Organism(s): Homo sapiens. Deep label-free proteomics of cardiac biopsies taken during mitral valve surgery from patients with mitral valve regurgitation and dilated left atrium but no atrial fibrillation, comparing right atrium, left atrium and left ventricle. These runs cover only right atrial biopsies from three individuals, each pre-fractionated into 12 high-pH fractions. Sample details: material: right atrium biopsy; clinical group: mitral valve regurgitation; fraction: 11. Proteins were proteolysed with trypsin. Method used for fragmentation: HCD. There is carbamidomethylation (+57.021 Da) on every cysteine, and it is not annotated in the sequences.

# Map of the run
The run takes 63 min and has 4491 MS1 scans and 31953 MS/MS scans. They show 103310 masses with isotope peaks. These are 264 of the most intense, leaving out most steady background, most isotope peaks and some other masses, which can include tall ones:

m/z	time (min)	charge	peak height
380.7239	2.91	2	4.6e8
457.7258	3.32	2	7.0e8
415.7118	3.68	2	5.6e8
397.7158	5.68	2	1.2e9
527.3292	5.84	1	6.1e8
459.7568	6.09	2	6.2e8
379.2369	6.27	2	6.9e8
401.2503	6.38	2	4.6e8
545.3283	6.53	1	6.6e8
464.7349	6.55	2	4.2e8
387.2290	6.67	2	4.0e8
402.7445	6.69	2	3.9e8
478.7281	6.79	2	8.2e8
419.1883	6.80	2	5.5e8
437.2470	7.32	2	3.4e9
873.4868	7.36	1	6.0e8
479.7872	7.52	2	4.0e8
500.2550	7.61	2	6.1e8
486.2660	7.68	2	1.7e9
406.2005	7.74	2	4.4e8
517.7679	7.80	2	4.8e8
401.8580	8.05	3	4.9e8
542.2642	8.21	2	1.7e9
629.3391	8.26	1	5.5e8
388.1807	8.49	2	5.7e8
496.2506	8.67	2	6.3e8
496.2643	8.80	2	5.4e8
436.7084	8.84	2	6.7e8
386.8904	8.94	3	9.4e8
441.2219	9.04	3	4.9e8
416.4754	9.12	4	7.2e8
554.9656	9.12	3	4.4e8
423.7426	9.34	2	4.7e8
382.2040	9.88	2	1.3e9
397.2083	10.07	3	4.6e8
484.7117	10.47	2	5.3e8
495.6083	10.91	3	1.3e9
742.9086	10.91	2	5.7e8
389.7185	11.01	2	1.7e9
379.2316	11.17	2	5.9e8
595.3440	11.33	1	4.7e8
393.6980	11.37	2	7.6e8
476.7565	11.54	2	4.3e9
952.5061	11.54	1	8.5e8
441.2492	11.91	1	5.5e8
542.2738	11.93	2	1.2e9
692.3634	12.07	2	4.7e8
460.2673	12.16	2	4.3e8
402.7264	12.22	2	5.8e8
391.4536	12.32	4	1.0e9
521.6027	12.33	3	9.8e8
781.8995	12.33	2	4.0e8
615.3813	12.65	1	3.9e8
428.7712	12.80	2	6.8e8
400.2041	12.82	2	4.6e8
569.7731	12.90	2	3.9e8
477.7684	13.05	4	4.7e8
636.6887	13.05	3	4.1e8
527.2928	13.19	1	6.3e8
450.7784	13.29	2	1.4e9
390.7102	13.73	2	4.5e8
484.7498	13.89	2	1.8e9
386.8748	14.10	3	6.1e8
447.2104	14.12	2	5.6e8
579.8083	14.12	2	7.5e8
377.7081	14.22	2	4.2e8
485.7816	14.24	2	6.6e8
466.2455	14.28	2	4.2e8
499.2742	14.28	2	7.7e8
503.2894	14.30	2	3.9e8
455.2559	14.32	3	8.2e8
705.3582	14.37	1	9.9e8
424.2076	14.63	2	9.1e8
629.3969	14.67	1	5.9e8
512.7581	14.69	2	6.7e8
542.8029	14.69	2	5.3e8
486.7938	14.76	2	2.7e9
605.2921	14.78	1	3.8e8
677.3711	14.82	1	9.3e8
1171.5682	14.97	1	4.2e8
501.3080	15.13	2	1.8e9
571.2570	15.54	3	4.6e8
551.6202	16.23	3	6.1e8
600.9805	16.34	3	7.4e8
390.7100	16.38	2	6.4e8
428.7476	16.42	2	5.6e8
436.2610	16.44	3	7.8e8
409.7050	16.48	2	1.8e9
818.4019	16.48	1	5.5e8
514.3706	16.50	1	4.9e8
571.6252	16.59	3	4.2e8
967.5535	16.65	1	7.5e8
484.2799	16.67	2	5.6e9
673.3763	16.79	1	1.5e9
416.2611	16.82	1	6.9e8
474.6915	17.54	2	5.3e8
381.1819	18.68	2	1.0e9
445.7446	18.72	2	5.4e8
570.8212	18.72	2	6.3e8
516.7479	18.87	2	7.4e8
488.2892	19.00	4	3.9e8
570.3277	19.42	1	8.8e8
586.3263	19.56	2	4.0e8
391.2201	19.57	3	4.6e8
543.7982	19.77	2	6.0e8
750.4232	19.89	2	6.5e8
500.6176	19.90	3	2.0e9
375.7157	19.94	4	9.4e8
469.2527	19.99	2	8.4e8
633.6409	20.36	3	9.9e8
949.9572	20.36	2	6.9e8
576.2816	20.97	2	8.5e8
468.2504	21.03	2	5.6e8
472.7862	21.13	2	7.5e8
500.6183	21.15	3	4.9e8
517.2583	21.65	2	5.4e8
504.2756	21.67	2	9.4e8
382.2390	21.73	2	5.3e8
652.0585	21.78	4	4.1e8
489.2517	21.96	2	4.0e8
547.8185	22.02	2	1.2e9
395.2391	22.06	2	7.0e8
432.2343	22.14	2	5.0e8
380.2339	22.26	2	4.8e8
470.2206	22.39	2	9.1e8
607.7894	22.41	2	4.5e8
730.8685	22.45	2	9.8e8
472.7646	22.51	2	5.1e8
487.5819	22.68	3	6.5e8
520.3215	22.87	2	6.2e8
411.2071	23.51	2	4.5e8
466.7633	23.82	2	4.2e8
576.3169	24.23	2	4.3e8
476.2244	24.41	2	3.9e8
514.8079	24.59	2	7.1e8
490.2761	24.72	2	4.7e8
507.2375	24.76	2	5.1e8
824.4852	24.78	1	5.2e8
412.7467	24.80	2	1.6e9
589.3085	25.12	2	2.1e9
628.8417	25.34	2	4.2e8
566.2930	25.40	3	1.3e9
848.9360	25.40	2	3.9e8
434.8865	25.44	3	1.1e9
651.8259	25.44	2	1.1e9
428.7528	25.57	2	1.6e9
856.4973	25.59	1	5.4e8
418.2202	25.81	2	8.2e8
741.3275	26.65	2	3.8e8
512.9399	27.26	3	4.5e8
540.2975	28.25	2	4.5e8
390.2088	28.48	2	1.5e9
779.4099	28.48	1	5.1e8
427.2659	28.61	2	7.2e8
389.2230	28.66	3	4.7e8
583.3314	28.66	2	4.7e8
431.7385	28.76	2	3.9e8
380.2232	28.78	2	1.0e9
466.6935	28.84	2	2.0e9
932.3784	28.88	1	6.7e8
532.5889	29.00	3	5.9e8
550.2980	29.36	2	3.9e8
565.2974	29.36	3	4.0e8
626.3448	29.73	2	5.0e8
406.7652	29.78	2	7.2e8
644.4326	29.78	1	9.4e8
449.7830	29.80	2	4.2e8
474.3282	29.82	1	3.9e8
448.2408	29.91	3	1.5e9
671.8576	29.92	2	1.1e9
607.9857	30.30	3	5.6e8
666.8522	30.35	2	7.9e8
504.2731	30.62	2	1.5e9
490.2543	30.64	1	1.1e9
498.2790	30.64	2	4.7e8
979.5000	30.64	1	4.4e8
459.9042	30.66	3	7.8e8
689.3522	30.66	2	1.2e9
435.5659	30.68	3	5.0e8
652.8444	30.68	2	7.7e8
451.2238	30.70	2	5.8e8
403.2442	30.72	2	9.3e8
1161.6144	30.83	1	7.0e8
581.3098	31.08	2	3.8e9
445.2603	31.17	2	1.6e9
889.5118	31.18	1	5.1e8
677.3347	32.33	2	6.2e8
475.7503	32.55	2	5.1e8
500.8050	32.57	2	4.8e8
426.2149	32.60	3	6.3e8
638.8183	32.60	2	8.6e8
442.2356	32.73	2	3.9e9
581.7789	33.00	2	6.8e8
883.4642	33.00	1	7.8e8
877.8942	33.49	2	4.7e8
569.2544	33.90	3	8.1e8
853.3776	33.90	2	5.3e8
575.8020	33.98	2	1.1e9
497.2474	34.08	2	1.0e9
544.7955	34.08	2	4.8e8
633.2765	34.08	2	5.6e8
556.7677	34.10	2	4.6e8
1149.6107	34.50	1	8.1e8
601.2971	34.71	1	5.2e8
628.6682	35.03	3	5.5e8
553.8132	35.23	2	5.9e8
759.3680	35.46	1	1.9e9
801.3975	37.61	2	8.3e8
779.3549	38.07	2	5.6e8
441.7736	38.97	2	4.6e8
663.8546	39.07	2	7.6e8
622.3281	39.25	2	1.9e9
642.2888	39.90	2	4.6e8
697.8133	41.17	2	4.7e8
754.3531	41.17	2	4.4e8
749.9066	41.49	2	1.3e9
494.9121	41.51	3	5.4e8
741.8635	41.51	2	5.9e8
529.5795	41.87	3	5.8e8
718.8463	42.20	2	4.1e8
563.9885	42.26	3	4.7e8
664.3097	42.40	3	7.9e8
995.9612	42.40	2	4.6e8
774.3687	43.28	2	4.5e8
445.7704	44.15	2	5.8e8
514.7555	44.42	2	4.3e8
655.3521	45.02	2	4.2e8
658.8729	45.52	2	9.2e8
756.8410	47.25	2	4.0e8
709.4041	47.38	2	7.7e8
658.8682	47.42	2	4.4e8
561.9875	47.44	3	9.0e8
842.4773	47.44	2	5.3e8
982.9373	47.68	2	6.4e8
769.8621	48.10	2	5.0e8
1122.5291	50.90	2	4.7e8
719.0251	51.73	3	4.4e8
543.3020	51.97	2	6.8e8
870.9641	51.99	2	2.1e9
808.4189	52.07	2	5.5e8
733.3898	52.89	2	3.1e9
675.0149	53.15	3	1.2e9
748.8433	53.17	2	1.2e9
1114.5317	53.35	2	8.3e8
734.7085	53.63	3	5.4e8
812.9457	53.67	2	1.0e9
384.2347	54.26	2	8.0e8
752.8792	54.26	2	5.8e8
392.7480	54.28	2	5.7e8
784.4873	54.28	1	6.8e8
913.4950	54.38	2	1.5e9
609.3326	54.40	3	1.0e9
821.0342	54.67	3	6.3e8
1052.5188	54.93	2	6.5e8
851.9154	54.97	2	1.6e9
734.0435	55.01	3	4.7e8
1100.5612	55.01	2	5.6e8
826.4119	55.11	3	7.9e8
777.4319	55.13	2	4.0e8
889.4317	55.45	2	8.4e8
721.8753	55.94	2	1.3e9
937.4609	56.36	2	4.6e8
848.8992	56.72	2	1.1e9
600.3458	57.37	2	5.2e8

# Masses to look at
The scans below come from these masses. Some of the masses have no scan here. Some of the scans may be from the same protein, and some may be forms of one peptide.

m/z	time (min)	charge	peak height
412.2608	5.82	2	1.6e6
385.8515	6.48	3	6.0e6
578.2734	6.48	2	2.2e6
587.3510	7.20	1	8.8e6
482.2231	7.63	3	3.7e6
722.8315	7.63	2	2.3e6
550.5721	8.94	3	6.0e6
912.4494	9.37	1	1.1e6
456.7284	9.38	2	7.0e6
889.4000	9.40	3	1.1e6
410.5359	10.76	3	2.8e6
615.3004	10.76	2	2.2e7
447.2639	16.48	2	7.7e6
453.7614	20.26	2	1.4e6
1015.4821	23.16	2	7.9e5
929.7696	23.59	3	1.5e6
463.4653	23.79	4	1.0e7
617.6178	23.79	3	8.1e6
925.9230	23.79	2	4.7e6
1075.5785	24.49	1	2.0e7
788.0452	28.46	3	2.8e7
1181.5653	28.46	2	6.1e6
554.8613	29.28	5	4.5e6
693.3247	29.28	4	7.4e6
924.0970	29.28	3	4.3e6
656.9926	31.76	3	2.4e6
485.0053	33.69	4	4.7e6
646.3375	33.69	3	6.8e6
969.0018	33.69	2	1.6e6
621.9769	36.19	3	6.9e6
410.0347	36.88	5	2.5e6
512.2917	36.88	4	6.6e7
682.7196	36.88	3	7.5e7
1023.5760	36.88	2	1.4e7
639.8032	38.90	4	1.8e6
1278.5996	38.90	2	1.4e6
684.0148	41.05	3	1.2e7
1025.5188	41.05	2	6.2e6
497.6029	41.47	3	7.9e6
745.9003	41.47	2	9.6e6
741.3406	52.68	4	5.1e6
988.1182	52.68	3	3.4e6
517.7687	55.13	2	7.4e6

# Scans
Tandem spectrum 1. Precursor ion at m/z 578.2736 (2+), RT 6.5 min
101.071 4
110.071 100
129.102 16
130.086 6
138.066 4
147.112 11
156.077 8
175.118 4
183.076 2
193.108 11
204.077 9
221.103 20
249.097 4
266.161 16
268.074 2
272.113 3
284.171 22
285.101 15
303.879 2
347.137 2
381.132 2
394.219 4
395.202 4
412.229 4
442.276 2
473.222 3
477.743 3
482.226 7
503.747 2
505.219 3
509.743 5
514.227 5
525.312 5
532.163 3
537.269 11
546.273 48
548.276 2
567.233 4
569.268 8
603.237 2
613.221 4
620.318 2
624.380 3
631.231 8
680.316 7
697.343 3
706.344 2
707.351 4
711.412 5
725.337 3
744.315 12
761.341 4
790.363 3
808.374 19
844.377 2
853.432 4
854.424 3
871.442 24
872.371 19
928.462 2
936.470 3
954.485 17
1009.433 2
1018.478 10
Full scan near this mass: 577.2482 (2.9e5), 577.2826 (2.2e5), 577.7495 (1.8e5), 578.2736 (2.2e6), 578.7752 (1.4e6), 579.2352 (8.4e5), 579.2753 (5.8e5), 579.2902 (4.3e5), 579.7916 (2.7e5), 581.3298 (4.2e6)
Possible sequences:
#1 HM(ox)CSVLQHK | 99%
From: Leucine-rich repeat flightless-interacting protein 2 (LRRFIP2, Q9Y608)
Interpreted peaks: y1 147.112, y2 284.171, y3 412.229, y4 525.312, y5 624.380, y6 711.412, y7 871.442, y8 1018.478, y8^2 509.743, b2 285.101, b4 532.163, b5 631.231, b6 744.315, b7 872.371, b8 1009.433, b8^2 505.219, y1-18 129.102, y1-17 130.086, y2-18 266.161, y3-18 394.219, y3-17 395.202, y7-18 853.432, y7-17 854.424, y8-64 954.485, y8-64^2 477.743, b2-64 221.103, b3-64 381.132, b5-64 567.233, b5-18 613.221, b6-64 680.316, b7-64 808.374, a5 603.237, a7 844.377, p-64^2 546.273, p-18^2 569.268, int. CSV 347.137, imm Q 101.071, imm H 110.071

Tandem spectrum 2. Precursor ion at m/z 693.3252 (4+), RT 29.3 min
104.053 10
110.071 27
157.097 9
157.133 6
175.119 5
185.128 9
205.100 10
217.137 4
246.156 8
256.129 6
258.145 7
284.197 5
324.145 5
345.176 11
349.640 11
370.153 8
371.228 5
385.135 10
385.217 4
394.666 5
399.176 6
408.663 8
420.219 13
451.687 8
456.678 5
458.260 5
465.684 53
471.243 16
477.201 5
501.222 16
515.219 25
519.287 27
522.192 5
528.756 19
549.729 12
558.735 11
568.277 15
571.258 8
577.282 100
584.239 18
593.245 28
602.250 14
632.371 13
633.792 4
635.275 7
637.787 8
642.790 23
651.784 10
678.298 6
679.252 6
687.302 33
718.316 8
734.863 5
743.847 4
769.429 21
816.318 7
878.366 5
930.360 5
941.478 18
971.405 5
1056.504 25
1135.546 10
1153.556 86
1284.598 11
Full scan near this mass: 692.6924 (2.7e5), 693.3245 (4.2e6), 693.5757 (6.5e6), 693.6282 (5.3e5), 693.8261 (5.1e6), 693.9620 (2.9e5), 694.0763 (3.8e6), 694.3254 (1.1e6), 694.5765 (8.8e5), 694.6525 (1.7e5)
Possible sequences:
#1 TMHGHDHNVSSVAIMPN(deam)GDHIVSASR | 99%
From: Platelet-activating factor acetylhydrolase IB subunit beta (PAFAH1B1, P43034)
Interpreted peaks: y1 175.119, y4 420.219, y5 519.287, y6 632.371, y7 769.429, y7^2 385.217, y9 941.478, y9^2 471.243, y10 1056.504, y10^2 528.756, y11 1153.556, y11^2 577.282, y12 1284.598, y14^2 734.863, b3 370.153, b7 816.318, b7^2 408.663, b8 930.360, b8^2 465.684, b9^2 515.219, b10^2 558.735, b11^2 602.250, b12^2 651.784, b13^2 687.302, b14^2 743.847, y11-18 1135.546, y11-18^2 568.277, y12-18^2 633.792, b8-18^2 456.678, b10-18^2 549.729, b11-18^2 593.245, b13-18^2 678.298, a2 205.100, int. AI-28 157.133, int. AI 185.128, int. SVA 258.145, int. VAI 284.197, int. SSVA 345.176, int. SVAI 371.228, int. PN(deam)GD 385.135, int. PN(deam)GDH 522.192, int. PN(deam)GDHI 635.275, imm M 104.053, imm H 110.071

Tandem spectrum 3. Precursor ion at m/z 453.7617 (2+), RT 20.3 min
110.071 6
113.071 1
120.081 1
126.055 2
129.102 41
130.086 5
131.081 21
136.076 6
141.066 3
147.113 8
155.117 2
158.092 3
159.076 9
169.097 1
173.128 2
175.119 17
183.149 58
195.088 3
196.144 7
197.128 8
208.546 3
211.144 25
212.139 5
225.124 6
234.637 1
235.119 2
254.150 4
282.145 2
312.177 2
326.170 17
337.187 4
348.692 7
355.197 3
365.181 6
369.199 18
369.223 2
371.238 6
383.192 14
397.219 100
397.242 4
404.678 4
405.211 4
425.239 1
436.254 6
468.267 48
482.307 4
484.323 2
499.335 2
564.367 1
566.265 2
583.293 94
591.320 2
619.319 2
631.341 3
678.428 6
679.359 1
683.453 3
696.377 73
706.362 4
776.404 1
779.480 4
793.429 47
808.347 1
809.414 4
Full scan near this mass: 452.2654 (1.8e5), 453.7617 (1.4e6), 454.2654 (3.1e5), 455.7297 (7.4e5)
Possible sequences:
#1 IPLDVGHR | 99%
From: Glycerophosphocholine phosphodiesterase GPCPD1 (GPCPD1, Q9NPB8)
Interpreted peaks: y1 175.119, y2 312.177, y3 369.199, y4 468.267, y4^2 234.637, y5 583.293, y6 696.377, y6^2 348.692, y7 793.429, y7^2 397.219, b2 211.144, y1-17 158.092, y5-17 566.265, y7-17 776.404, a2 183.149, int. GH 195.088, int. PLD 326.170, int. PLDV 425.239, int. PLDVGH 619.319, imm H 110.071

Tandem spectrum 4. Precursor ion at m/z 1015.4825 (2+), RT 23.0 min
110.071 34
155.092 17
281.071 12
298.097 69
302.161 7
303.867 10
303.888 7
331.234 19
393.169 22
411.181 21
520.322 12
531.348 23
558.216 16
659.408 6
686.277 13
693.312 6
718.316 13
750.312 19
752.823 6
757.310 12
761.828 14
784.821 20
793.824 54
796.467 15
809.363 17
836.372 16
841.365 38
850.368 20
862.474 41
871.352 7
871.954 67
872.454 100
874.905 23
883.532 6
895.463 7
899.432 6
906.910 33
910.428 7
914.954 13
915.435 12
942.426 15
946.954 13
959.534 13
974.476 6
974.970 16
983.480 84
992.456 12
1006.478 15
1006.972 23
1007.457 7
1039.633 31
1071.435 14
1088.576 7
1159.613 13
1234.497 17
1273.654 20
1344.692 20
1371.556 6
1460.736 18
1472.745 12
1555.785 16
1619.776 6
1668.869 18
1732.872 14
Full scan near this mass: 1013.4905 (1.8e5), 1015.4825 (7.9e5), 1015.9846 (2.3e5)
Possible sequences:
#1 HCIM(ox)QANAEYHQSILAK | 99%
From: Programmed cell death 6-interacting protein (PDCD6IP, Q8WUM4)
Interpreted peaks: y3 331.234, y5 531.348, y6 659.408, y7 796.467, y8 959.534, y9 1088.576, y10 1159.613, y11 1273.654, y12 1344.692, y13 1472.745, y14 1619.776, y15 1732.872, y16^2 946.954, b2 298.097, b3 411.181, b4 558.216, b5 686.277, b6 757.310, b7 871.352, b9 1071.435, b10 1234.497, b11 1371.556, b12^2 750.312, b13^2 793.824, b14^2 850.368, b15^2 906.910, b16^2 942.426, y14-64 1555.785, y15-64 1668.869, y16-64^2 914.954, b3-18 393.169, b6-64 693.312, b13-18^2 784.821, b14-18^2 841.365, p-64^2 983.480, p-18^2 1006.478, p-17^2 1006.972, imm H 110.071

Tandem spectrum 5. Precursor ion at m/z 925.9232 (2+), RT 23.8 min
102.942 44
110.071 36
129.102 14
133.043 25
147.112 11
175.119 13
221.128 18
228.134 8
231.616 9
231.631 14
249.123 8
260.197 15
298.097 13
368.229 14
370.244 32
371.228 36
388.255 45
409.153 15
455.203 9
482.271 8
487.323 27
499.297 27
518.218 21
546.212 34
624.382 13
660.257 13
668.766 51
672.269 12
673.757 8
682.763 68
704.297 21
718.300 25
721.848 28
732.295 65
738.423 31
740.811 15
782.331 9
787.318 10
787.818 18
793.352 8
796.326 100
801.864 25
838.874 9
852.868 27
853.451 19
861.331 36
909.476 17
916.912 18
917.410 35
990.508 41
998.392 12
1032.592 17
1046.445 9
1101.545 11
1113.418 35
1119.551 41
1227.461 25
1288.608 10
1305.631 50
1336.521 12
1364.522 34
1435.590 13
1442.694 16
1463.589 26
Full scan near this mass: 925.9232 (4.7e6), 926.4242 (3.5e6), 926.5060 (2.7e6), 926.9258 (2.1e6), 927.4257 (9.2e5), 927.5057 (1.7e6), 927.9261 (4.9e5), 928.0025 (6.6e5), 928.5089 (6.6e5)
Possible sequences:
#1 TFCHWEHDNHVQLK | 99%
From: Neuropilin-1 (NRP1, O14786)
Interpreted peaks: y1 147.112, y2 260.197, y3 388.255, y4 487.323, y5 624.382, y6 738.423, y7 853.451, y8 990.508, y9 1119.551, y10 1305.631, y11 1442.694, y11^2 721.848, y12^2 801.864, b2 249.123, b3 409.153, b4 546.212, b5 732.295, b6 861.331, b7 998.392, b8 1113.418, b9 1227.461, b10 1364.522, b10^2 682.763, b11 1463.589, b12^2 796.326, b13^2 852.868, y1-18 129.102, y3-18 370.244, y3-17 371.228, y9-18 1101.545, y10-17 1288.608, y12-17^2 793.352, b10-18^2 673.757, b12-18^2 787.318, b12-17^2 787.818, a2 221.128, a4 518.218, a5 704.297, a10 1336.521, a11 1435.590, p-18^2 916.912, p-17^2 917.410, int. VQ 228.134, int. CH 298.097, imm H 110.071, imm C(cam) 133.043

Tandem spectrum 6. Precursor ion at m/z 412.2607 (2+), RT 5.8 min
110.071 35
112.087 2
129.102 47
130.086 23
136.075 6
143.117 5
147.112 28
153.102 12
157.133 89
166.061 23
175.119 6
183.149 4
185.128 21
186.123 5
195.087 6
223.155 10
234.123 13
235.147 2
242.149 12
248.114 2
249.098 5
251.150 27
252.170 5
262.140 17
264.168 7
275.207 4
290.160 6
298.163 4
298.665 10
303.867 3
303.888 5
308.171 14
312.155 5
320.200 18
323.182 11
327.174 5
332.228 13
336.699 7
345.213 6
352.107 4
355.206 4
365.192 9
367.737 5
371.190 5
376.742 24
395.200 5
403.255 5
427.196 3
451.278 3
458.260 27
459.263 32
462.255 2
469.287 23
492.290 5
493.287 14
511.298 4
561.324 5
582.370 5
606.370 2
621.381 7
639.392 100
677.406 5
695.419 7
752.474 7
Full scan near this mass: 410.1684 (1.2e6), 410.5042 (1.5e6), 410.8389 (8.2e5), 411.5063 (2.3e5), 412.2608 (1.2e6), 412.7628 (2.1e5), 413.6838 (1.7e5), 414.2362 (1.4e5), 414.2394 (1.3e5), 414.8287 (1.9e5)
Possible sequences:
#1 ALGLHGKK | 99%
From: ATP-binding cassette sub-family D member 3 (ABCD3, P28288)
Interpreted peaks: y1 147.112, y2 275.207, y3 332.228, y4 469.287, y4^2 235.147, y5 582.370, y6 639.392, y6^2 320.200, y7 752.474, y7^2 376.742, b2 185.128, b3 242.149, b5 492.290, b7 677.406, y1-18 129.102, y1-17 130.086, y4-18 451.278, a2 157.133, p-18^2 403.255, int. GK 186.123, int. HG 195.087, int. LH-28 223.155, int. LH 251.150, int. GLH 308.171, int. HGK 323.182, int. GLHG 365.192, imm H 110.071

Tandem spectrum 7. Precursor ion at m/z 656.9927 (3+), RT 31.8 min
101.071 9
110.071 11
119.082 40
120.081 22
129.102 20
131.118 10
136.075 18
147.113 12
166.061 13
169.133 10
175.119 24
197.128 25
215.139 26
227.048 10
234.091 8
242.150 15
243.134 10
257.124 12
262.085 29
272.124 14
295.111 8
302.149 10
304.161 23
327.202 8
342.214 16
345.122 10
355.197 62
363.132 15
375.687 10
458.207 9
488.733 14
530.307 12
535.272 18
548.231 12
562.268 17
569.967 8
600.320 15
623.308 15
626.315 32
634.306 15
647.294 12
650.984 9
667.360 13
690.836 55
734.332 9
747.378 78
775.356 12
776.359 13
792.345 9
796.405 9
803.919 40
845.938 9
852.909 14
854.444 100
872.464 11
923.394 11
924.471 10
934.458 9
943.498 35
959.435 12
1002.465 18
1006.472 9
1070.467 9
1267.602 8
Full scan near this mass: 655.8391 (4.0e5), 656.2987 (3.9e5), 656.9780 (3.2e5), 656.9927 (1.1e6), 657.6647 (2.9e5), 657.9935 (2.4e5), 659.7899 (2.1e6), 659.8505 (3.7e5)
Possible sequences:
#1 TCTLLEKFPETTGCRR | 99%
From: Aspartyl/asparaginyl beta-hydroxylase (ASPH, Q12797)
Interpreted peaks: y1 175.119, y6^2 375.687, y8^2 488.733, y9^2 562.268, y10^2 626.315, y11^2 690.836, y12^2 747.378, y13^2 803.919, y14^2 854.444, y14^3 569.967, y15^2 934.458, y15^3 623.308, b2 262.085, b3 363.132, y8-17 959.435, y14-17^2 845.938, b3-18 345.122, b4-18 458.207, a2 234.091, p-18^3 650.984, int. TL-18 197.128, int. TL 215.139, int. LE 243.134, imm F 120.081

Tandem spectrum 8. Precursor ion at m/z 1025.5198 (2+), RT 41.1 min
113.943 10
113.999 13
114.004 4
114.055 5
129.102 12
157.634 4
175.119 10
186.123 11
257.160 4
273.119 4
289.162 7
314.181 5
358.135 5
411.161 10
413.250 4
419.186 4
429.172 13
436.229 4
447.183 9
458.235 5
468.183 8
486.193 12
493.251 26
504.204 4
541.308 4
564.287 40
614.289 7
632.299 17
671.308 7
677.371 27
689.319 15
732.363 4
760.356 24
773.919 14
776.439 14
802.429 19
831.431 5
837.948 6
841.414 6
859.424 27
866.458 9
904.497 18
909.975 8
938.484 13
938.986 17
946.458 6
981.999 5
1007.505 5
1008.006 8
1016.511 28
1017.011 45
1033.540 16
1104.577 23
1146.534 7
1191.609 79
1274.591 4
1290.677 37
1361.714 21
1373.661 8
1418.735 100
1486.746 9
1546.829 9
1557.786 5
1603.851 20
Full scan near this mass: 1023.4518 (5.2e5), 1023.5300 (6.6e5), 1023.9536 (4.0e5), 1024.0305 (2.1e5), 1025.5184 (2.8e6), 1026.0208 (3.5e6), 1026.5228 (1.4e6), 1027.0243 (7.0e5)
Possible sequences:
#1 SSGSGAGKGAVSAEQVIAGFNR | 99%
From: Prefoldin subunit 2 (PFDN2, Q9UHV9)
Interpreted peaks: y1 175.119, y2 289.162, y3 436.229, y4 493.251, y5 564.287, y6 677.371, y7 776.439, y8 904.497, y9 1033.540, y10 1104.577, y11 1191.609, y12 1290.677, y13 1361.714, y14 1418.735, y15 1546.829, y15^2 773.919, y16 1603.851, y16^2 802.429, y17^2 837.948, y18^2 866.458, y19^2 909.975, y20^2 938.484, y21^2 981.999, b6 447.183, b7 504.204, b8 632.299, b9 689.319, b10 760.356, b11 859.424, b12 946.458, b14 1146.534, b15 1274.591, b16 1373.661, b17 1486.746, b18 1557.786, b5-18 358.135, b6-18 429.172, b7-18 486.193, b8-18 614.289, b9-18 671.308, b11-18 841.414, a6 419.186, a10 732.363, a11 831.431, p-18^2 1016.511, p-17^2 1017.011, int. GK 186.123, int. AGK 257.160, int. GSGA 273.119, int. GAGK 314.181, y20^2+i 938.986

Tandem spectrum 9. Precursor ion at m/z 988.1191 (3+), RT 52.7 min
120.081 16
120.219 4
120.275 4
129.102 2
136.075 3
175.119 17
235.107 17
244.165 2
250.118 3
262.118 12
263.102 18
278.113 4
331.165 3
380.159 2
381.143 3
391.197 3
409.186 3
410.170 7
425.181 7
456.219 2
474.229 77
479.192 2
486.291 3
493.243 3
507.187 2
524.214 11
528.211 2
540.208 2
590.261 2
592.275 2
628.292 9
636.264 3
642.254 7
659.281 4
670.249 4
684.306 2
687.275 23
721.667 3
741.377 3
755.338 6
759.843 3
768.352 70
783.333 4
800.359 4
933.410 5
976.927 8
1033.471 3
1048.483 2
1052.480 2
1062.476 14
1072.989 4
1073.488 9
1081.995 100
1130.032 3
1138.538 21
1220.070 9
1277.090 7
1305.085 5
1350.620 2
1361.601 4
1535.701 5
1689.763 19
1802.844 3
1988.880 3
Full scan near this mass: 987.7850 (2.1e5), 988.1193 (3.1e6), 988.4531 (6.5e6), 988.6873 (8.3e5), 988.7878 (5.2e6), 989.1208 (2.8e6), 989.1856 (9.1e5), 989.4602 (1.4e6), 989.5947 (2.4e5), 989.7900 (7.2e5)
Possible sequences:
#1 DFFNYLPLSSQDPAPVRECHDPSDR | 99%
From: Propionyl-CoA carboxylase beta chain, mitochondrial (PCCB, P05166)
Interpreted peaks: y1 175.119, y4 474.229, y11^2 684.306, y13 1535.701, y13^2 768.352, y16^2 933.410, y17^2 976.927, y18^2 1033.471, y19^2 1081.995, y20^2 1138.538, y21^2 1220.070, y22^2 1277.090, y23^2 1350.620, b2 263.102, b3 410.170, b4 524.214, b5 687.275, b6 800.359, y4-18 456.219, y13-17^2 759.843, y19-18^2 1072.989, y19-17^2 1073.488, y20-17^2 1130.032, b4-17 507.187, b5-17 670.249, b6-17 783.333, a2 235.107, a5 659.281, int. NY-28 250.118, int. FN 262.118, int. NY 278.113, int. NYL 391.197, int. FFN 409.186, int. FNY 425.181, int. PLSSQD 628.292, imm F 120.081, imm Y 136.075

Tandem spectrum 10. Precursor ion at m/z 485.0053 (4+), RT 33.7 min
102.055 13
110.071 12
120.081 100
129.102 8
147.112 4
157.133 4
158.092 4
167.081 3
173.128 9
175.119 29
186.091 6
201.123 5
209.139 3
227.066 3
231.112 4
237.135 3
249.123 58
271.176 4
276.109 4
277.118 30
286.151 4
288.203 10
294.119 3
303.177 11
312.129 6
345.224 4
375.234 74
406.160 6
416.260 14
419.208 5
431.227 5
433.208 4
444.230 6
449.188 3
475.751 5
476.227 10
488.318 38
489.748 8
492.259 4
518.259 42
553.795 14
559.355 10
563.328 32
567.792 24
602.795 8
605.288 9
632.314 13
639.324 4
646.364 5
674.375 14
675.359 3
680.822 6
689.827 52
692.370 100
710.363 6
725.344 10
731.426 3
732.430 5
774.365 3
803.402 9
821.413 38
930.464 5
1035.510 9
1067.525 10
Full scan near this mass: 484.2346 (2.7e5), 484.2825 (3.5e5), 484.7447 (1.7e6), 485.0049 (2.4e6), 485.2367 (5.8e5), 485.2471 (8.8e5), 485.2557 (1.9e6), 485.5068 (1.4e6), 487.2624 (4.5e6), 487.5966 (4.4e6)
Possible sequences:
#1 SSHHRPYLGVEDALSIR | 99%
From: Leucine-rich repeat flightless-interacting protein 2 (LRRFIP2, Q9Y608)
Interpreted peaks: y1 175.119, y2 288.203, y3 375.234, y4 488.318, y5 559.355, y6 674.375, b3 312.129, b4 449.188, b5 605.288, b7^2 433.208, b8^2 489.748, b9 1035.510, b9^2 518.259, b10^2 567.792, b11^2 632.314, b12^2 689.827, b13^2 725.344, y1-17 158.092, y2-17 271.176, b3-18 294.119, b12-18^2 680.822, int. LS-28 173.128, int. LS 201.123, int. HHR 431.227, imm E 102.055, imm H 110.071
Probable second peptide in the scan: FEEFLQR (2+), giving b2 277.118, y2 303.177, b3 406.160, y3 416.260, y4 563.328, y5 692.370, y6 821.413

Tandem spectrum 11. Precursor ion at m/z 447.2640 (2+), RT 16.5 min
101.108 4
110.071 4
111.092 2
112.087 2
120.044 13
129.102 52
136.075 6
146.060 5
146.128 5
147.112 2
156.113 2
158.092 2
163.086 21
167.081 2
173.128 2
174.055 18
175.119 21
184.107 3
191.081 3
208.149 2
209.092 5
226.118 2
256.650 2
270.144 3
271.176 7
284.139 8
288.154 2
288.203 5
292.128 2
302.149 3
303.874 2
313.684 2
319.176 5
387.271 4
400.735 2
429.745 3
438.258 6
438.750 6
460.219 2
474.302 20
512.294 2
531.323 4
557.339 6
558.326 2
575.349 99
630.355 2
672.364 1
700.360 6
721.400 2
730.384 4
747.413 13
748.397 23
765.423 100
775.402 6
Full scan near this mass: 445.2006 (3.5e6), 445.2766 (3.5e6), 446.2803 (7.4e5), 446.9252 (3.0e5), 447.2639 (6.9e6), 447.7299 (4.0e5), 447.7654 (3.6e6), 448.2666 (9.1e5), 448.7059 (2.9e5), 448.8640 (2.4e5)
Possible sequences:
#1 KW(kyn)TSVIR | 90%
From: Platelet-activating factor acetylhydrolase IB subunit beta (PAFAH1B1, P43034)
Interpreted peaks: y1 175.119, y2 288.203, y3 387.271, y4 474.302, y5 575.349, y6 765.423, b2 319.176, y1-17 158.092, y2-17 271.176, y5-18 557.339, y5-17 558.326, y6-18 747.413, y6-17 748.397, b2-17 302.149, a1 101.108, p-18^2 438.258, p-17^2 438.750, int. TSV-18 270.144, int. TSV 288.154, int. W(kyn)T 292.128, imm R-17 112.087

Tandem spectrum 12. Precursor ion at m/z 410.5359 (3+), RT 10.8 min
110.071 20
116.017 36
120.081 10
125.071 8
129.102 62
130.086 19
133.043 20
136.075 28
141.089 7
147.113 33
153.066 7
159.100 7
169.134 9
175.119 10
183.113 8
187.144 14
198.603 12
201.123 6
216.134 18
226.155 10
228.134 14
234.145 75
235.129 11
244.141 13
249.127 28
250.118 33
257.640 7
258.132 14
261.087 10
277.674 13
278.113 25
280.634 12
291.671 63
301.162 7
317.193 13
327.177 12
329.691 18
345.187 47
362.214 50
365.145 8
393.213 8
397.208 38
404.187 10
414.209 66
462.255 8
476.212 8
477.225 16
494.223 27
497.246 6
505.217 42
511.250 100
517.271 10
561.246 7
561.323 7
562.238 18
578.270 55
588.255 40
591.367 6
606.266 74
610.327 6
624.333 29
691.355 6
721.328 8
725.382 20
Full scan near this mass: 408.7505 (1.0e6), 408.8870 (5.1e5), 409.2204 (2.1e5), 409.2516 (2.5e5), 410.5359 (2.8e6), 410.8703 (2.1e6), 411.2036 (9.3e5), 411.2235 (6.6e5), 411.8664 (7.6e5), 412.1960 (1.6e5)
Possible sequences:
#1 RSTCTINYSK | 99%
From: Alpha-aminoadipic semialdehyde dehydrogenase (ALDH7A1, P49419)
Interpreted peaks: y1 147.113, y2 234.145, y3 397.208, y4 511.250, y5 624.333, y6 725.382, b2 244.141, b3 345.187, b4 505.217, b5 606.266, y1-18 129.102, y1-17 130.086, y2-18 216.134, y4-17 494.223, b3-18 327.177, b5-18 588.255, a3 317.193, a4 477.225, a5 578.270, int. IN 228.134, int. NY-28 250.118, int. NY 278.113, int. NYS 365.145, imm C(cam) 133.043, imm Y 136.075

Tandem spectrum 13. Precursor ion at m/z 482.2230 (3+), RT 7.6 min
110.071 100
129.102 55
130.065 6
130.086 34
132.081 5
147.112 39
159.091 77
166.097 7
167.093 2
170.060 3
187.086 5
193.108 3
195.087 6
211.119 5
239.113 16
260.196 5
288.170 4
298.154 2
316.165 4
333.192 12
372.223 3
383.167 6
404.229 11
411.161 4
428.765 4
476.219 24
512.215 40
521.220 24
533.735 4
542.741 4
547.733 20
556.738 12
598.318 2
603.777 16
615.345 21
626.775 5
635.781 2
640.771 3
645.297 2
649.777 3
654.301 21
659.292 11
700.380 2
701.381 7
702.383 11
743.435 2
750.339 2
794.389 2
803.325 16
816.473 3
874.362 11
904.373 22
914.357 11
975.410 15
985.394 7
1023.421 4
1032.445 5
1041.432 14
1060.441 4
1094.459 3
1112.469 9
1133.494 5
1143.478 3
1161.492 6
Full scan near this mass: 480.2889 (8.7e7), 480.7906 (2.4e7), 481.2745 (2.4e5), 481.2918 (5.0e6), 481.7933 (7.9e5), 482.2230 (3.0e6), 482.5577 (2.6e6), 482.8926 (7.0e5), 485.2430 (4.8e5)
Possible sequences:
#1 HTGGGRESGSDAWK | 90%
From: Alpha-aminoadipic semialdehyde dehydrogenase (ALDH7A1, P49419)
Interpreted peaks: y1 147.112, y2 333.192, y3 404.229, y7 750.339, y12^2 603.777, y13^2 654.301, b2 239.113, b11 1041.432, b11^2 521.220, b12 1112.469, b12^2 556.738, b13^2 649.777, y1-18 129.102, y1-17 130.086, y2-17 316.165, y6-18 645.297, b8-17^2 383.167, b11-18 1023.421, b11-18^2 512.215, b12-18 1094.459, b12-18^2 547.733, b13-18^2 640.771, a2 211.119, p-18^3 476.219, imm H 110.071, imm W 159.091

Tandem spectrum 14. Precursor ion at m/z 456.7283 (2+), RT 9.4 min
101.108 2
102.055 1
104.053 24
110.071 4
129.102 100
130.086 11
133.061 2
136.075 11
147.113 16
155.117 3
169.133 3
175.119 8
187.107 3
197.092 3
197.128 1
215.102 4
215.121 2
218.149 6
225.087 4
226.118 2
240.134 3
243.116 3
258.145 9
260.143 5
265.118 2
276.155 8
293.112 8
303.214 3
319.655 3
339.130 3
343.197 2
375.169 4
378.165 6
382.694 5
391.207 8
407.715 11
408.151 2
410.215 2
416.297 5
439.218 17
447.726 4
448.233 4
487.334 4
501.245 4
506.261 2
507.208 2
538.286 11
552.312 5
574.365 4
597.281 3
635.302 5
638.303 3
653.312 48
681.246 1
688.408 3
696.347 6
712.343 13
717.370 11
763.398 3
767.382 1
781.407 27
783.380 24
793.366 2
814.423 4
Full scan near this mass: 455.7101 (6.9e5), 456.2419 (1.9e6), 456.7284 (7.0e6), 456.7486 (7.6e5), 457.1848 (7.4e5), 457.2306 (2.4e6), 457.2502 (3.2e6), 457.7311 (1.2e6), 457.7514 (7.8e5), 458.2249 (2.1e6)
Possible sequences:
#1 MKDVYEK | 99%
From: Cdc42-interacting protein 4 (TRIP10, Q15642) (or a close relative)
Interpreted peaks: y1 147.113, y2 276.155, y3 439.218, y4 538.286, y5 653.312, y6 781.407, y6^2 391.207, b2 260.143, b3 375.169, y1-18 129.102, y1-17 130.086, y2-18 258.145, y5-18 635.302, y6-18 763.398, y6-17^2 382.694, b2-17 243.116, p-18^2 447.726, int. DV-28 187.107, int. DV 215.102, int. YE-28 265.118, int. YE 293.112, int. KDV 343.197, int. DVY 378.165, int. KDVY 506.261, int. DVYE 507.208, imm K 101.108, imm E 102.055, imm M 104.053, imm Y 136.075
Probable second peptide in the scan: VPPRMDAK (2+), giving b2 197.128, y2 218.149, b6 696.347, y6 717.370, b7 767.382, y7 814.423

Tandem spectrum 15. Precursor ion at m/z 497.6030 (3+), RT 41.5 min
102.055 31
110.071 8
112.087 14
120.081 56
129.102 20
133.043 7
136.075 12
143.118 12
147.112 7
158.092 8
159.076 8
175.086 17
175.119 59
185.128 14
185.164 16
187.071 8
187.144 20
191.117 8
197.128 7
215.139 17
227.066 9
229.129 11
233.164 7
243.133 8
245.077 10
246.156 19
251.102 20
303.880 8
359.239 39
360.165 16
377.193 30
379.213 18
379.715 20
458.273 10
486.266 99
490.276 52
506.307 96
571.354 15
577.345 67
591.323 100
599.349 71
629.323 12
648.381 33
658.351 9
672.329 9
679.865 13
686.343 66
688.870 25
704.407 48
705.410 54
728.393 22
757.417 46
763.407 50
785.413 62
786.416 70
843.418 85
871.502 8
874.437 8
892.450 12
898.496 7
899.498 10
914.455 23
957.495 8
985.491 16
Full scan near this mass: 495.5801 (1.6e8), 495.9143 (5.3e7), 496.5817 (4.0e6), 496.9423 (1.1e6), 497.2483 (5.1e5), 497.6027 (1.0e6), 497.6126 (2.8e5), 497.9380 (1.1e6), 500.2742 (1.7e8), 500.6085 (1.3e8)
Possible sequences:
#1 RISEIEDAAFLAR | 99%
From: Erlin-1 (ERLIN1, O75477)
Interpreted peaks: y1 175.119, y2 246.156, y3 359.239, y4 506.307, y5 577.345, y6 648.381, y7 763.407, y8 892.450, b4 486.266, b5 599.349, b6 728.393, b7 843.418, b8 914.455, b9 985.491, y1-17 158.092, y2-17 229.129, y8-18 874.437, a4 458.273, a5 571.354, a9 957.495, int. DA-28 159.076, int. LA 185.128, int. DA 187.071, int. EI-28 215.139, int. ED-18 227.066, int. EI 243.133, int. ED 245.077, imm E 102.055, imm R-17 112.087, imm F 120.081

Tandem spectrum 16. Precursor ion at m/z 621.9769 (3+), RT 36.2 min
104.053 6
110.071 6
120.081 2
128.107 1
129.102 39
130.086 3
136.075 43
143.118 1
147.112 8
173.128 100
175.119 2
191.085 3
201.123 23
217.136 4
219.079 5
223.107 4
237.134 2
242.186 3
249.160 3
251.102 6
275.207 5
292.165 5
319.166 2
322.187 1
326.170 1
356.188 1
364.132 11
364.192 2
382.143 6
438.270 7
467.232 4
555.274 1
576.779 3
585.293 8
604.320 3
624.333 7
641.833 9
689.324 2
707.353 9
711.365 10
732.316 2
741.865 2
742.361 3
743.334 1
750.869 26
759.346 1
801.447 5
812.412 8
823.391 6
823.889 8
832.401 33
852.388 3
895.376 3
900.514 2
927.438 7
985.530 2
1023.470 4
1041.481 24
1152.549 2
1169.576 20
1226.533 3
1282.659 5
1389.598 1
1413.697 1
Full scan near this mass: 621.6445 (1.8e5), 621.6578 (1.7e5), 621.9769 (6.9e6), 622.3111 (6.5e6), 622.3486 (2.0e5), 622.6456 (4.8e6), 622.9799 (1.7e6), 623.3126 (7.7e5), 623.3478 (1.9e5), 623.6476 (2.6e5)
Possible sequences:
#1 SLYSMIKNDTSGEYKK | 99%
From: Annexin A6 (ANXA6, P08133)
Interpreted peaks: y1 147.112, y2 275.207, y3 438.270, y5 624.333, y6 711.365, y6^2 356.188, y7 812.412, y8 927.438, y9 1041.481, y10 1169.576, y10^2 585.293, y11 1282.659, y11^2 641.833, y12 1413.697, y12^2 707.353, y13^2 750.869, y14^2 832.401, y14^3 555.274, b2 201.123, y1-18 129.102, y1-17 130.086, y9-18 1023.470, y10-17 1152.549, y10-17^2 576.779, y13-18^2 741.865, y13-17^2 742.361, y14-18^2 823.391, y14-17^2 823.889, a2 173.128, int. SM-28 191.085, int. SM 219.079, int. YS-28 223.107, int. IK 242.186, int. YS 251.102, int. YK 292.165, int. YSM-18 364.132, int. YSM 382.143, imm M 104.053, imm Y 136.075

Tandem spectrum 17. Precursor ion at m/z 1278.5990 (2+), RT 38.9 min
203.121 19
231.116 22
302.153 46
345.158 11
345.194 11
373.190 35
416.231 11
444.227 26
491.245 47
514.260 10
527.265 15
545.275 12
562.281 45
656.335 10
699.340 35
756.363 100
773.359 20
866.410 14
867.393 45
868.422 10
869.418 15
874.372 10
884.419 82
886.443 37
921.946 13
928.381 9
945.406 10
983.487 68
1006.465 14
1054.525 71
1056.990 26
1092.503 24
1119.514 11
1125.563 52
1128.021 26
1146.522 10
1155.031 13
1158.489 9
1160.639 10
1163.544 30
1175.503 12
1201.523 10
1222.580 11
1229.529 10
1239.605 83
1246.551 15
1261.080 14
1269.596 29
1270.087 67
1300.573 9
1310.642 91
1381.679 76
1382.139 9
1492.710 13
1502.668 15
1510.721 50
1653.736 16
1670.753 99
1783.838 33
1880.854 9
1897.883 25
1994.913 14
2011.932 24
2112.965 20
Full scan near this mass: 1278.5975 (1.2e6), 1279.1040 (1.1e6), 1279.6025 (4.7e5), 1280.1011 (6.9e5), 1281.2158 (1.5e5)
Possible sequences:
#1 MVAAATNNLCEAANAAVQGHASQEK | 99%
From: Talin-1 (TLN1, Q9Y490)
Interpreted peaks: y4 491.245, y5 562.281, y6 699.340, y7 756.363, y8 884.419, y9 983.487, y10 1054.525, y11 1125.563, y12 1239.605, y13 1310.642, y14 1381.679, y15 1510.721, y16 1670.753, y17 1783.838, y18 1897.883, y19 2011.932, y19^2 1006.465, y20 2112.965, y20^2 1056.990, y21^2 1092.503, y22^2 1128.021, y23^2 1163.544, b2 231.116, b3 302.153, b4 373.190, b5 444.227, b6 545.275, b8 773.359, b9 886.443, b12 1246.551, b15 1502.668, b20 1994.913, y8-18 866.410, y8-17 867.393, y12-17 1222.580, y15-18 1492.710, y16-17 1653.736, y18-17 1880.854, y22-17^2 1119.514, y23-17^2 1155.031, b6-18 527.265, b9-17 869.418, b11-17 1158.489, b12-17 1229.529, b13-17 1300.573, a2 203.121, a4 345.194, a5 416.231, p-18^2 1269.596, p-17^2 1270.087

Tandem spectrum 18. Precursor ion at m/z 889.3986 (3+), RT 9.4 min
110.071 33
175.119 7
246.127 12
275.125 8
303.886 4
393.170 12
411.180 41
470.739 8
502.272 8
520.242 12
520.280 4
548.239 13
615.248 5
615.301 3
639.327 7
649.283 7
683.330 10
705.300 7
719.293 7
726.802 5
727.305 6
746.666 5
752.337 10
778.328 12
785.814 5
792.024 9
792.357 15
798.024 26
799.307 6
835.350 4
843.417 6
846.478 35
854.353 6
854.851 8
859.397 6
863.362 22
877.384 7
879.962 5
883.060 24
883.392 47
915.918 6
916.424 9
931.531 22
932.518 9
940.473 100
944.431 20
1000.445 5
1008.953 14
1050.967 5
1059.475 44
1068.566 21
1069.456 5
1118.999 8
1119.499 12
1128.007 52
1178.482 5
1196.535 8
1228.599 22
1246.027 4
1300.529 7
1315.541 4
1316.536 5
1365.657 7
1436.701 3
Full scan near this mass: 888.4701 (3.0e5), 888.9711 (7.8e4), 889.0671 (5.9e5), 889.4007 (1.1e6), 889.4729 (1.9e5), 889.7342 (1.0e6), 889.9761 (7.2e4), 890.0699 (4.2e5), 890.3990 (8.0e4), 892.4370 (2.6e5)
Possible sequences:
#1 CLHHTEGPHCAHCKPGFHGQAAR via the M+1 peak | 99%
From: Laminin subunit beta-2 (LAMB2, P55268)
Interpreted peaks: y1 175.119, y5 502.272, y6 639.327, y8 843.417, y9 940.473, y9^2 470.739, y10 1068.566, y11 1228.599, y12 1365.657, y12^2 683.330, y13 1436.701, y16^2 915.918, y17^2 944.431, y18^2 1008.953, y19^2 1059.475, y20^2 1128.007, y20^3 752.337, y21^2 1196.535, y21^3 798.024, b3 411.180, b4 548.239, b5 649.283, b6 778.328, b7 835.350, b9 1069.456, b10^2 615.248, b11 1300.529, b12^2 719.293, b13^2 799.307, b14^2 863.362, b22^2 1246.027, y18-17^2 1000.445, y19-17^2 1050.967, y20-18^2 1118.999, y20-17^2 1119.499, b3-18 393.170, b14-18^2 854.353, b14-17^2 854.851, a2 246.127, a4 520.242, p-18^3 883.060, p-17^3 883.392, int. HH 275.125, imm H 110.071, y16^2+i 916.424

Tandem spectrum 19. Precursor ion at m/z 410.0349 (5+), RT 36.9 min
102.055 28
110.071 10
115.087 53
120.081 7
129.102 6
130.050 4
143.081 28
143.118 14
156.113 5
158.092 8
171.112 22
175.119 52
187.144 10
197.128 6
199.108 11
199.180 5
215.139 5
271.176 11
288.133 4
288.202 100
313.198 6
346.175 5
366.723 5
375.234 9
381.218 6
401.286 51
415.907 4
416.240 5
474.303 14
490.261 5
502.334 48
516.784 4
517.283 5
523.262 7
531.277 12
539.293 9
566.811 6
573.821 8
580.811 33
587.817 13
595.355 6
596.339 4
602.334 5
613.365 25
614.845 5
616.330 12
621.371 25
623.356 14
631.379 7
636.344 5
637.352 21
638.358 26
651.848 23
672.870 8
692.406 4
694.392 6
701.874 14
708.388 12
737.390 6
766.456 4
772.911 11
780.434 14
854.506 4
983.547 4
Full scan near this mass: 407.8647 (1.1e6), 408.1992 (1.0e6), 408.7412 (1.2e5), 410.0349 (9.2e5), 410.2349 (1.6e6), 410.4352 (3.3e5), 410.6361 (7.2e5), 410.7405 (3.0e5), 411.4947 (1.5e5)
Possible sequences:
#1 AAVGRPLDKHEGALETLLR | 99%
From: Programmed cell death 6-interacting protein (PDCD6IP, Q8WUM4)
Interpreted peaks: y1 175.119, y2 288.202, y3 401.286, y4 502.334, y5 631.379, y16^3 602.334, b2 143.081, b8 780.434, b11^2 587.817, b12^2 616.330, b13^2 651.848, b14^2 708.388, b15^2 772.911, y1-17 158.092, y2-17 271.176, y5-18 613.365, y8-18 854.506, y9-18 983.547, a2 115.087, int. AV-28 143.118, int. AV 171.112, int. TL-28 187.144, int. TL-18 197.128, int. TL 215.139, int. VGR 313.198, imm E 102.055, imm H 110.071

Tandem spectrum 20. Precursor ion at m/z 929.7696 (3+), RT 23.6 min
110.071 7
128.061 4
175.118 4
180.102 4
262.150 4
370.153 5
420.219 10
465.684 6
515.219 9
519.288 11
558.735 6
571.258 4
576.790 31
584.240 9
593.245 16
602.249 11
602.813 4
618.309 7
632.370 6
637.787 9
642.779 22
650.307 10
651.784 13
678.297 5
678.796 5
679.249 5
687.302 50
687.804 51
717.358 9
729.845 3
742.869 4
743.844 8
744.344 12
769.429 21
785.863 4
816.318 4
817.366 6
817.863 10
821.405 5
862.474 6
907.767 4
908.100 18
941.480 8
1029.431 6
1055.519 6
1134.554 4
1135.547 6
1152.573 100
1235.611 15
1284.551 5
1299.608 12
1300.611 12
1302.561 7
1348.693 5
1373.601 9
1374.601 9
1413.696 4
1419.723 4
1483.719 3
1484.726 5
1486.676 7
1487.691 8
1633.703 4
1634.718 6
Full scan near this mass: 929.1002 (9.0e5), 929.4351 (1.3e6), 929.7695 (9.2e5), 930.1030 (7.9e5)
Possible sequences:
#1 TMHGHDHNVSSVAIM(ox)PNGDHIVSASR via the M+2 peak | 99%
From: Platelet-activating factor acetylhydrolase IB subunit beta (PAFAH1B1, P43034)
Interpreted peaks: y1 175.118, y2 262.150, y4 420.219, y5 519.288, y6 632.370, y7 769.429, y9 941.480, y10 1055.519, y11 1152.573, y11^2 576.790, y12 1299.608, y12^2 650.307, y14 1483.719, b3 370.153, b7 816.318, b8^2 465.684, b9 1029.431, b9^2 515.219, b10^2 558.735, b11^2 602.249, b12 1302.561, b12^2 651.784, b13 1373.601, b13^2 687.302, b14 1486.676, b14^2 743.844, b15 1633.703, b15^2 817.366, y11-18 1134.554, y11-17 1135.547, y12-64 1235.611, y12-64^2 618.309, y13-64 1348.693, y14-64 1419.723, b11-18^2 593.245, b12-18 1284.551, b12-18^2 642.779, b13-18^2 678.297, b13-17^2 678.796, p-64^3 907.767, imm H 110.071, b13^2+i 687.804, b14^2+i 744.344, b15^2+i 817.863, p-64^3+i 908.100, y12+i 1300.611, b13+i 1374.601, y14+i 1484.726, b14+i 1487.691, b15+i 1634.718

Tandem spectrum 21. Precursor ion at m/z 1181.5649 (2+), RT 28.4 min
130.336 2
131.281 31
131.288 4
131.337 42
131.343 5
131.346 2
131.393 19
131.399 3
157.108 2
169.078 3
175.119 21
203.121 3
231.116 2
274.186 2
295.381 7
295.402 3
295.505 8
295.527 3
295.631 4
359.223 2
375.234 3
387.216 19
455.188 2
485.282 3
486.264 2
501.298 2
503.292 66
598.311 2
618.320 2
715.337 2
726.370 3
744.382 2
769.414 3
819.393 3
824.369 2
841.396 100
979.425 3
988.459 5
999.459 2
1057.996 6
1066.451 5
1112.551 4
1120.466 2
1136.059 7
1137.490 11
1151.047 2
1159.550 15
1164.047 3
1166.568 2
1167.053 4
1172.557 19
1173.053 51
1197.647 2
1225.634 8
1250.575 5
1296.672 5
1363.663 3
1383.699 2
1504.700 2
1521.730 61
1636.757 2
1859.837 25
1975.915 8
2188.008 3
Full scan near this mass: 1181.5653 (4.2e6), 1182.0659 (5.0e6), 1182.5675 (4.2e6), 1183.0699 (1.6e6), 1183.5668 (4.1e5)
Possible sequences:
#1 MVRPNQDGTLIASCSNDQTVR | 99%
From: Platelet-activating factor acetylhydrolase IB subunit beta (PAFAH1B1, P43034)
Interpreted peaks: y1 175.119, y2 274.186, y3 375.234, y4 503.292, y5 618.320, y7 819.393, y8 979.425, y9 1066.451, y10 1137.490, y11 1250.575, y12 1363.663, y14 1521.730, y15 1636.757, y18 1975.915, y18^2 988.459, b2 231.116, b3 387.216, b5 598.311, b6 726.370, b7 841.396, b9 999.459, b10 1112.551, b11 1225.634, b12 1296.672, b13 1383.699, b17 1859.837, b20 2188.008, y1-18 157.108, y4-18 485.282, y4-17 486.264, y6-17 715.337, y10-17 1120.466, y14-17 1504.700, y19-17^2 1057.996, b7-17 824.369, a2 203.121, a3 359.223, p-18^2 1172.557, p-17^2 1173.053, int. PNQD 455.188

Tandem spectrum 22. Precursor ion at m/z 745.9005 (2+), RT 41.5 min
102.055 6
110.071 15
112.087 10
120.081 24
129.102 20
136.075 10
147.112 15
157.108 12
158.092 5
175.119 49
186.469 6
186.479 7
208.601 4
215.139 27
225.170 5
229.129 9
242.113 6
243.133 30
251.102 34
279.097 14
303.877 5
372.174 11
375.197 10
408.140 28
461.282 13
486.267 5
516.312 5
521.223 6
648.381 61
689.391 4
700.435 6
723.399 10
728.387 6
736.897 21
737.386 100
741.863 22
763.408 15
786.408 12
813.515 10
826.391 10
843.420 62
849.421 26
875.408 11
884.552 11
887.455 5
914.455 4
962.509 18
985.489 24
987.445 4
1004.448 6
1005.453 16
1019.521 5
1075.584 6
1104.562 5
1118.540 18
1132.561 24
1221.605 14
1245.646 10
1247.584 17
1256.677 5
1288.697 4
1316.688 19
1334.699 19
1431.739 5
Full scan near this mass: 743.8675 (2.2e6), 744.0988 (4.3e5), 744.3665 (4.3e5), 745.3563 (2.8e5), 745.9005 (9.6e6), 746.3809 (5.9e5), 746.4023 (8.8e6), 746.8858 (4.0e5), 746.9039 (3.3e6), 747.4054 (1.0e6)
Same neutral mass as scan 15, in a different charge state and at about the same time. Recurring here: scan 15's b4, b6, b7, b8, b9, y1, y6 and y7.
Possible sequences:
#1 RISEIEDAAFLAR | 99%
From: Erlin-1 (ERLIN1, O75477)
Interpreted peaks: y1 175.119, y6 648.381, y7 763.408, y11 1221.605, y12 1334.699, b4 486.267, b6 728.387, b7 843.420, b8 914.455, b9 985.489, b10 1132.561, b11 1245.646, b12 1316.688, y1-18 157.108, y1-17 158.092, y2-17 229.129, b7-17 826.391, a10 1104.562, p-18^2 736.897, p-17^2 737.386, imm E 102.055, imm R-17 112.087, imm F 120.081
Probable second peptide in the scan: IEELEEEIEAER (2+), giving b2 243.133, b3 372.174, y3 375.197, y7 875.408, y8 1004.448

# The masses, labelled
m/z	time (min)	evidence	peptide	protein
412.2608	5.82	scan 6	ALGLHGKK	ABCD3
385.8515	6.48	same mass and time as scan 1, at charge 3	HM(ox)CSVLQHK	LRRFIP2
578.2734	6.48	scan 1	HM(ox)CSVLQHK	LRRFIP2
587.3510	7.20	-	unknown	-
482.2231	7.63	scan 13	HTGGGRESGSDAWK	ALDH7A1
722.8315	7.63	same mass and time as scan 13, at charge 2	HTGGGRESGSDAWK	ALDH7A1
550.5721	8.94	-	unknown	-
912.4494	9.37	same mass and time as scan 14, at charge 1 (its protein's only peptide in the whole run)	MKDVYEK	TRIP10 (or a close relative) (rests on one peptide)
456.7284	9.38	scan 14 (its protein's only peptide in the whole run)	MKDVYEK	TRIP10 (or a close relative) (rests on one peptide)
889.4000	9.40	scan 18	CLHHTEGPHCAHCKPGFHGQAAR via the M+1 peak	LAMB2
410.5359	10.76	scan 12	RSTCTINYSK	ALDH7A1
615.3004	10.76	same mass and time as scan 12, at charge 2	RSTCTINYSK	ALDH7A1
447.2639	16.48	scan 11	KW(kyn)TSVIR	PAFAH1B1
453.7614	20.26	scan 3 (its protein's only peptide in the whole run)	IPLDVGHR	GPCPD1 (rests on one peptide)
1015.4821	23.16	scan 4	HCIM(ox)QANAEYHQSILAK	PDCD6IP
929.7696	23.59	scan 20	TMHGHDHNVSSVAIM(ox)PNGDHIVSASR via the M+2 peak	PAFAH1B1
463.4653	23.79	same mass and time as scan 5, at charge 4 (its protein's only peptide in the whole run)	TFCHWEHDNHVQLK	NRP1 (rests on one peptide)
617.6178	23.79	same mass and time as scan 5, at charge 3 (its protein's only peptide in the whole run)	TFCHWEHDNHVQLK	NRP1 (rests on one peptide)
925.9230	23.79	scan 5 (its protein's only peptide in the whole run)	TFCHWEHDNHVQLK	NRP1 (rests on one peptide)
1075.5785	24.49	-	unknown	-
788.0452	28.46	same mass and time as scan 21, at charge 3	MVRPNQDGTLIASCSNDQTVR	PAFAH1B1
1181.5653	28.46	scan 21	MVRPNQDGTLIASCSNDQTVR	PAFAH1B1
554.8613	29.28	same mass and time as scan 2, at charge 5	TMHGHDHNVSSVAIMPN(deam)GDHIVSASR	PAFAH1B1
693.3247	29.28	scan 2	TMHGHDHNVSSVAIMPN(deam)GDHIVSASR	PAFAH1B1
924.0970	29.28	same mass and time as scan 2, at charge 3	TMHGHDHNVSSVAIMPN(deam)GDHIVSASR	PAFAH1B1
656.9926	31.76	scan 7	TCTLLEKFPETTGCRR	ASPH
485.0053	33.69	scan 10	SSHHRPYLGVEDALSIR	LRRFIP2
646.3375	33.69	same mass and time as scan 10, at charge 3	SSHHRPYLGVEDALSIR	LRRFIP2
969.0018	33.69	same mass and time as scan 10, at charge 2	SSHHRPYLGVEDALSIR	LRRFIP2
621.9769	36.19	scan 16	SLYSMIKNDTSGEYKK	ANXA6
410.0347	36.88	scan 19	AAVGRPLDKHEGALETLLR	PDCD6IP
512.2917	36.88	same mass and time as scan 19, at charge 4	AAVGRPLDKHEGALETLLR	PDCD6IP
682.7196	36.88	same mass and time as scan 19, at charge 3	AAVGRPLDKHEGALETLLR	PDCD6IP
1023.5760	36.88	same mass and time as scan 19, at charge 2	AAVGRPLDKHEGALETLLR	PDCD6IP
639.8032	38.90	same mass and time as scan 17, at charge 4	MVAAATNNLCEAANAAVQGHASQEK	TLN1
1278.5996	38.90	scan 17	MVAAATNNLCEAANAAVQGHASQEK	TLN1
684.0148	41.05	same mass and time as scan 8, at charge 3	SSGSGAGKGAVSAEQVIAGFNR	PFDN2
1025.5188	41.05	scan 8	SSGSGAGKGAVSAEQVIAGFNR	PFDN2
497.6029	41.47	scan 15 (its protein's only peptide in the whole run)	RISEIEDAAFLAR	ERLIN1 (rests on one peptide)
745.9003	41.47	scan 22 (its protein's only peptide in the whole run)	RISEIEDAAFLAR	ERLIN1 (rests on one peptide)
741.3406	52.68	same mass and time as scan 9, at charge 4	DFFNYLPLSSQDPAPVRECHDPSDR	PCCB
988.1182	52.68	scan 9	DFFNYLPLSSQDPAPVRECHDPSDR	PCCB
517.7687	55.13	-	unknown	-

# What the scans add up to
- Scans 1 and 10: 2 peptides of Leucine-rich repeat flightless-interacting protein 2 (LRRFIP2, Q9Y608). These scans cover residues 88-104 and 433-441 of its 721 residues.
- Scans 2, 11, 20 and 21: 3 peptides of Platelet-activating factor acetylhydrolase IB subunit beta (PAFAH1B1, P43034). These scans cover residues 54-60, 187-212 and 239-259 of its 410 residues.
- Scans 4 and 19: 2 peptides of Programmed cell death 6-interacting protein (PDCD6IP, Q8WUM4). These scans cover residues 52-70 and 249-265 of its 868 residues.
- Scans 12 and 13: 2 peptides of Alpha-aminoadipic semialdehyde dehydrogenase (ALDH7A1, P49419). These scans cover residues 501-514 and 519-528 of its 539 residues.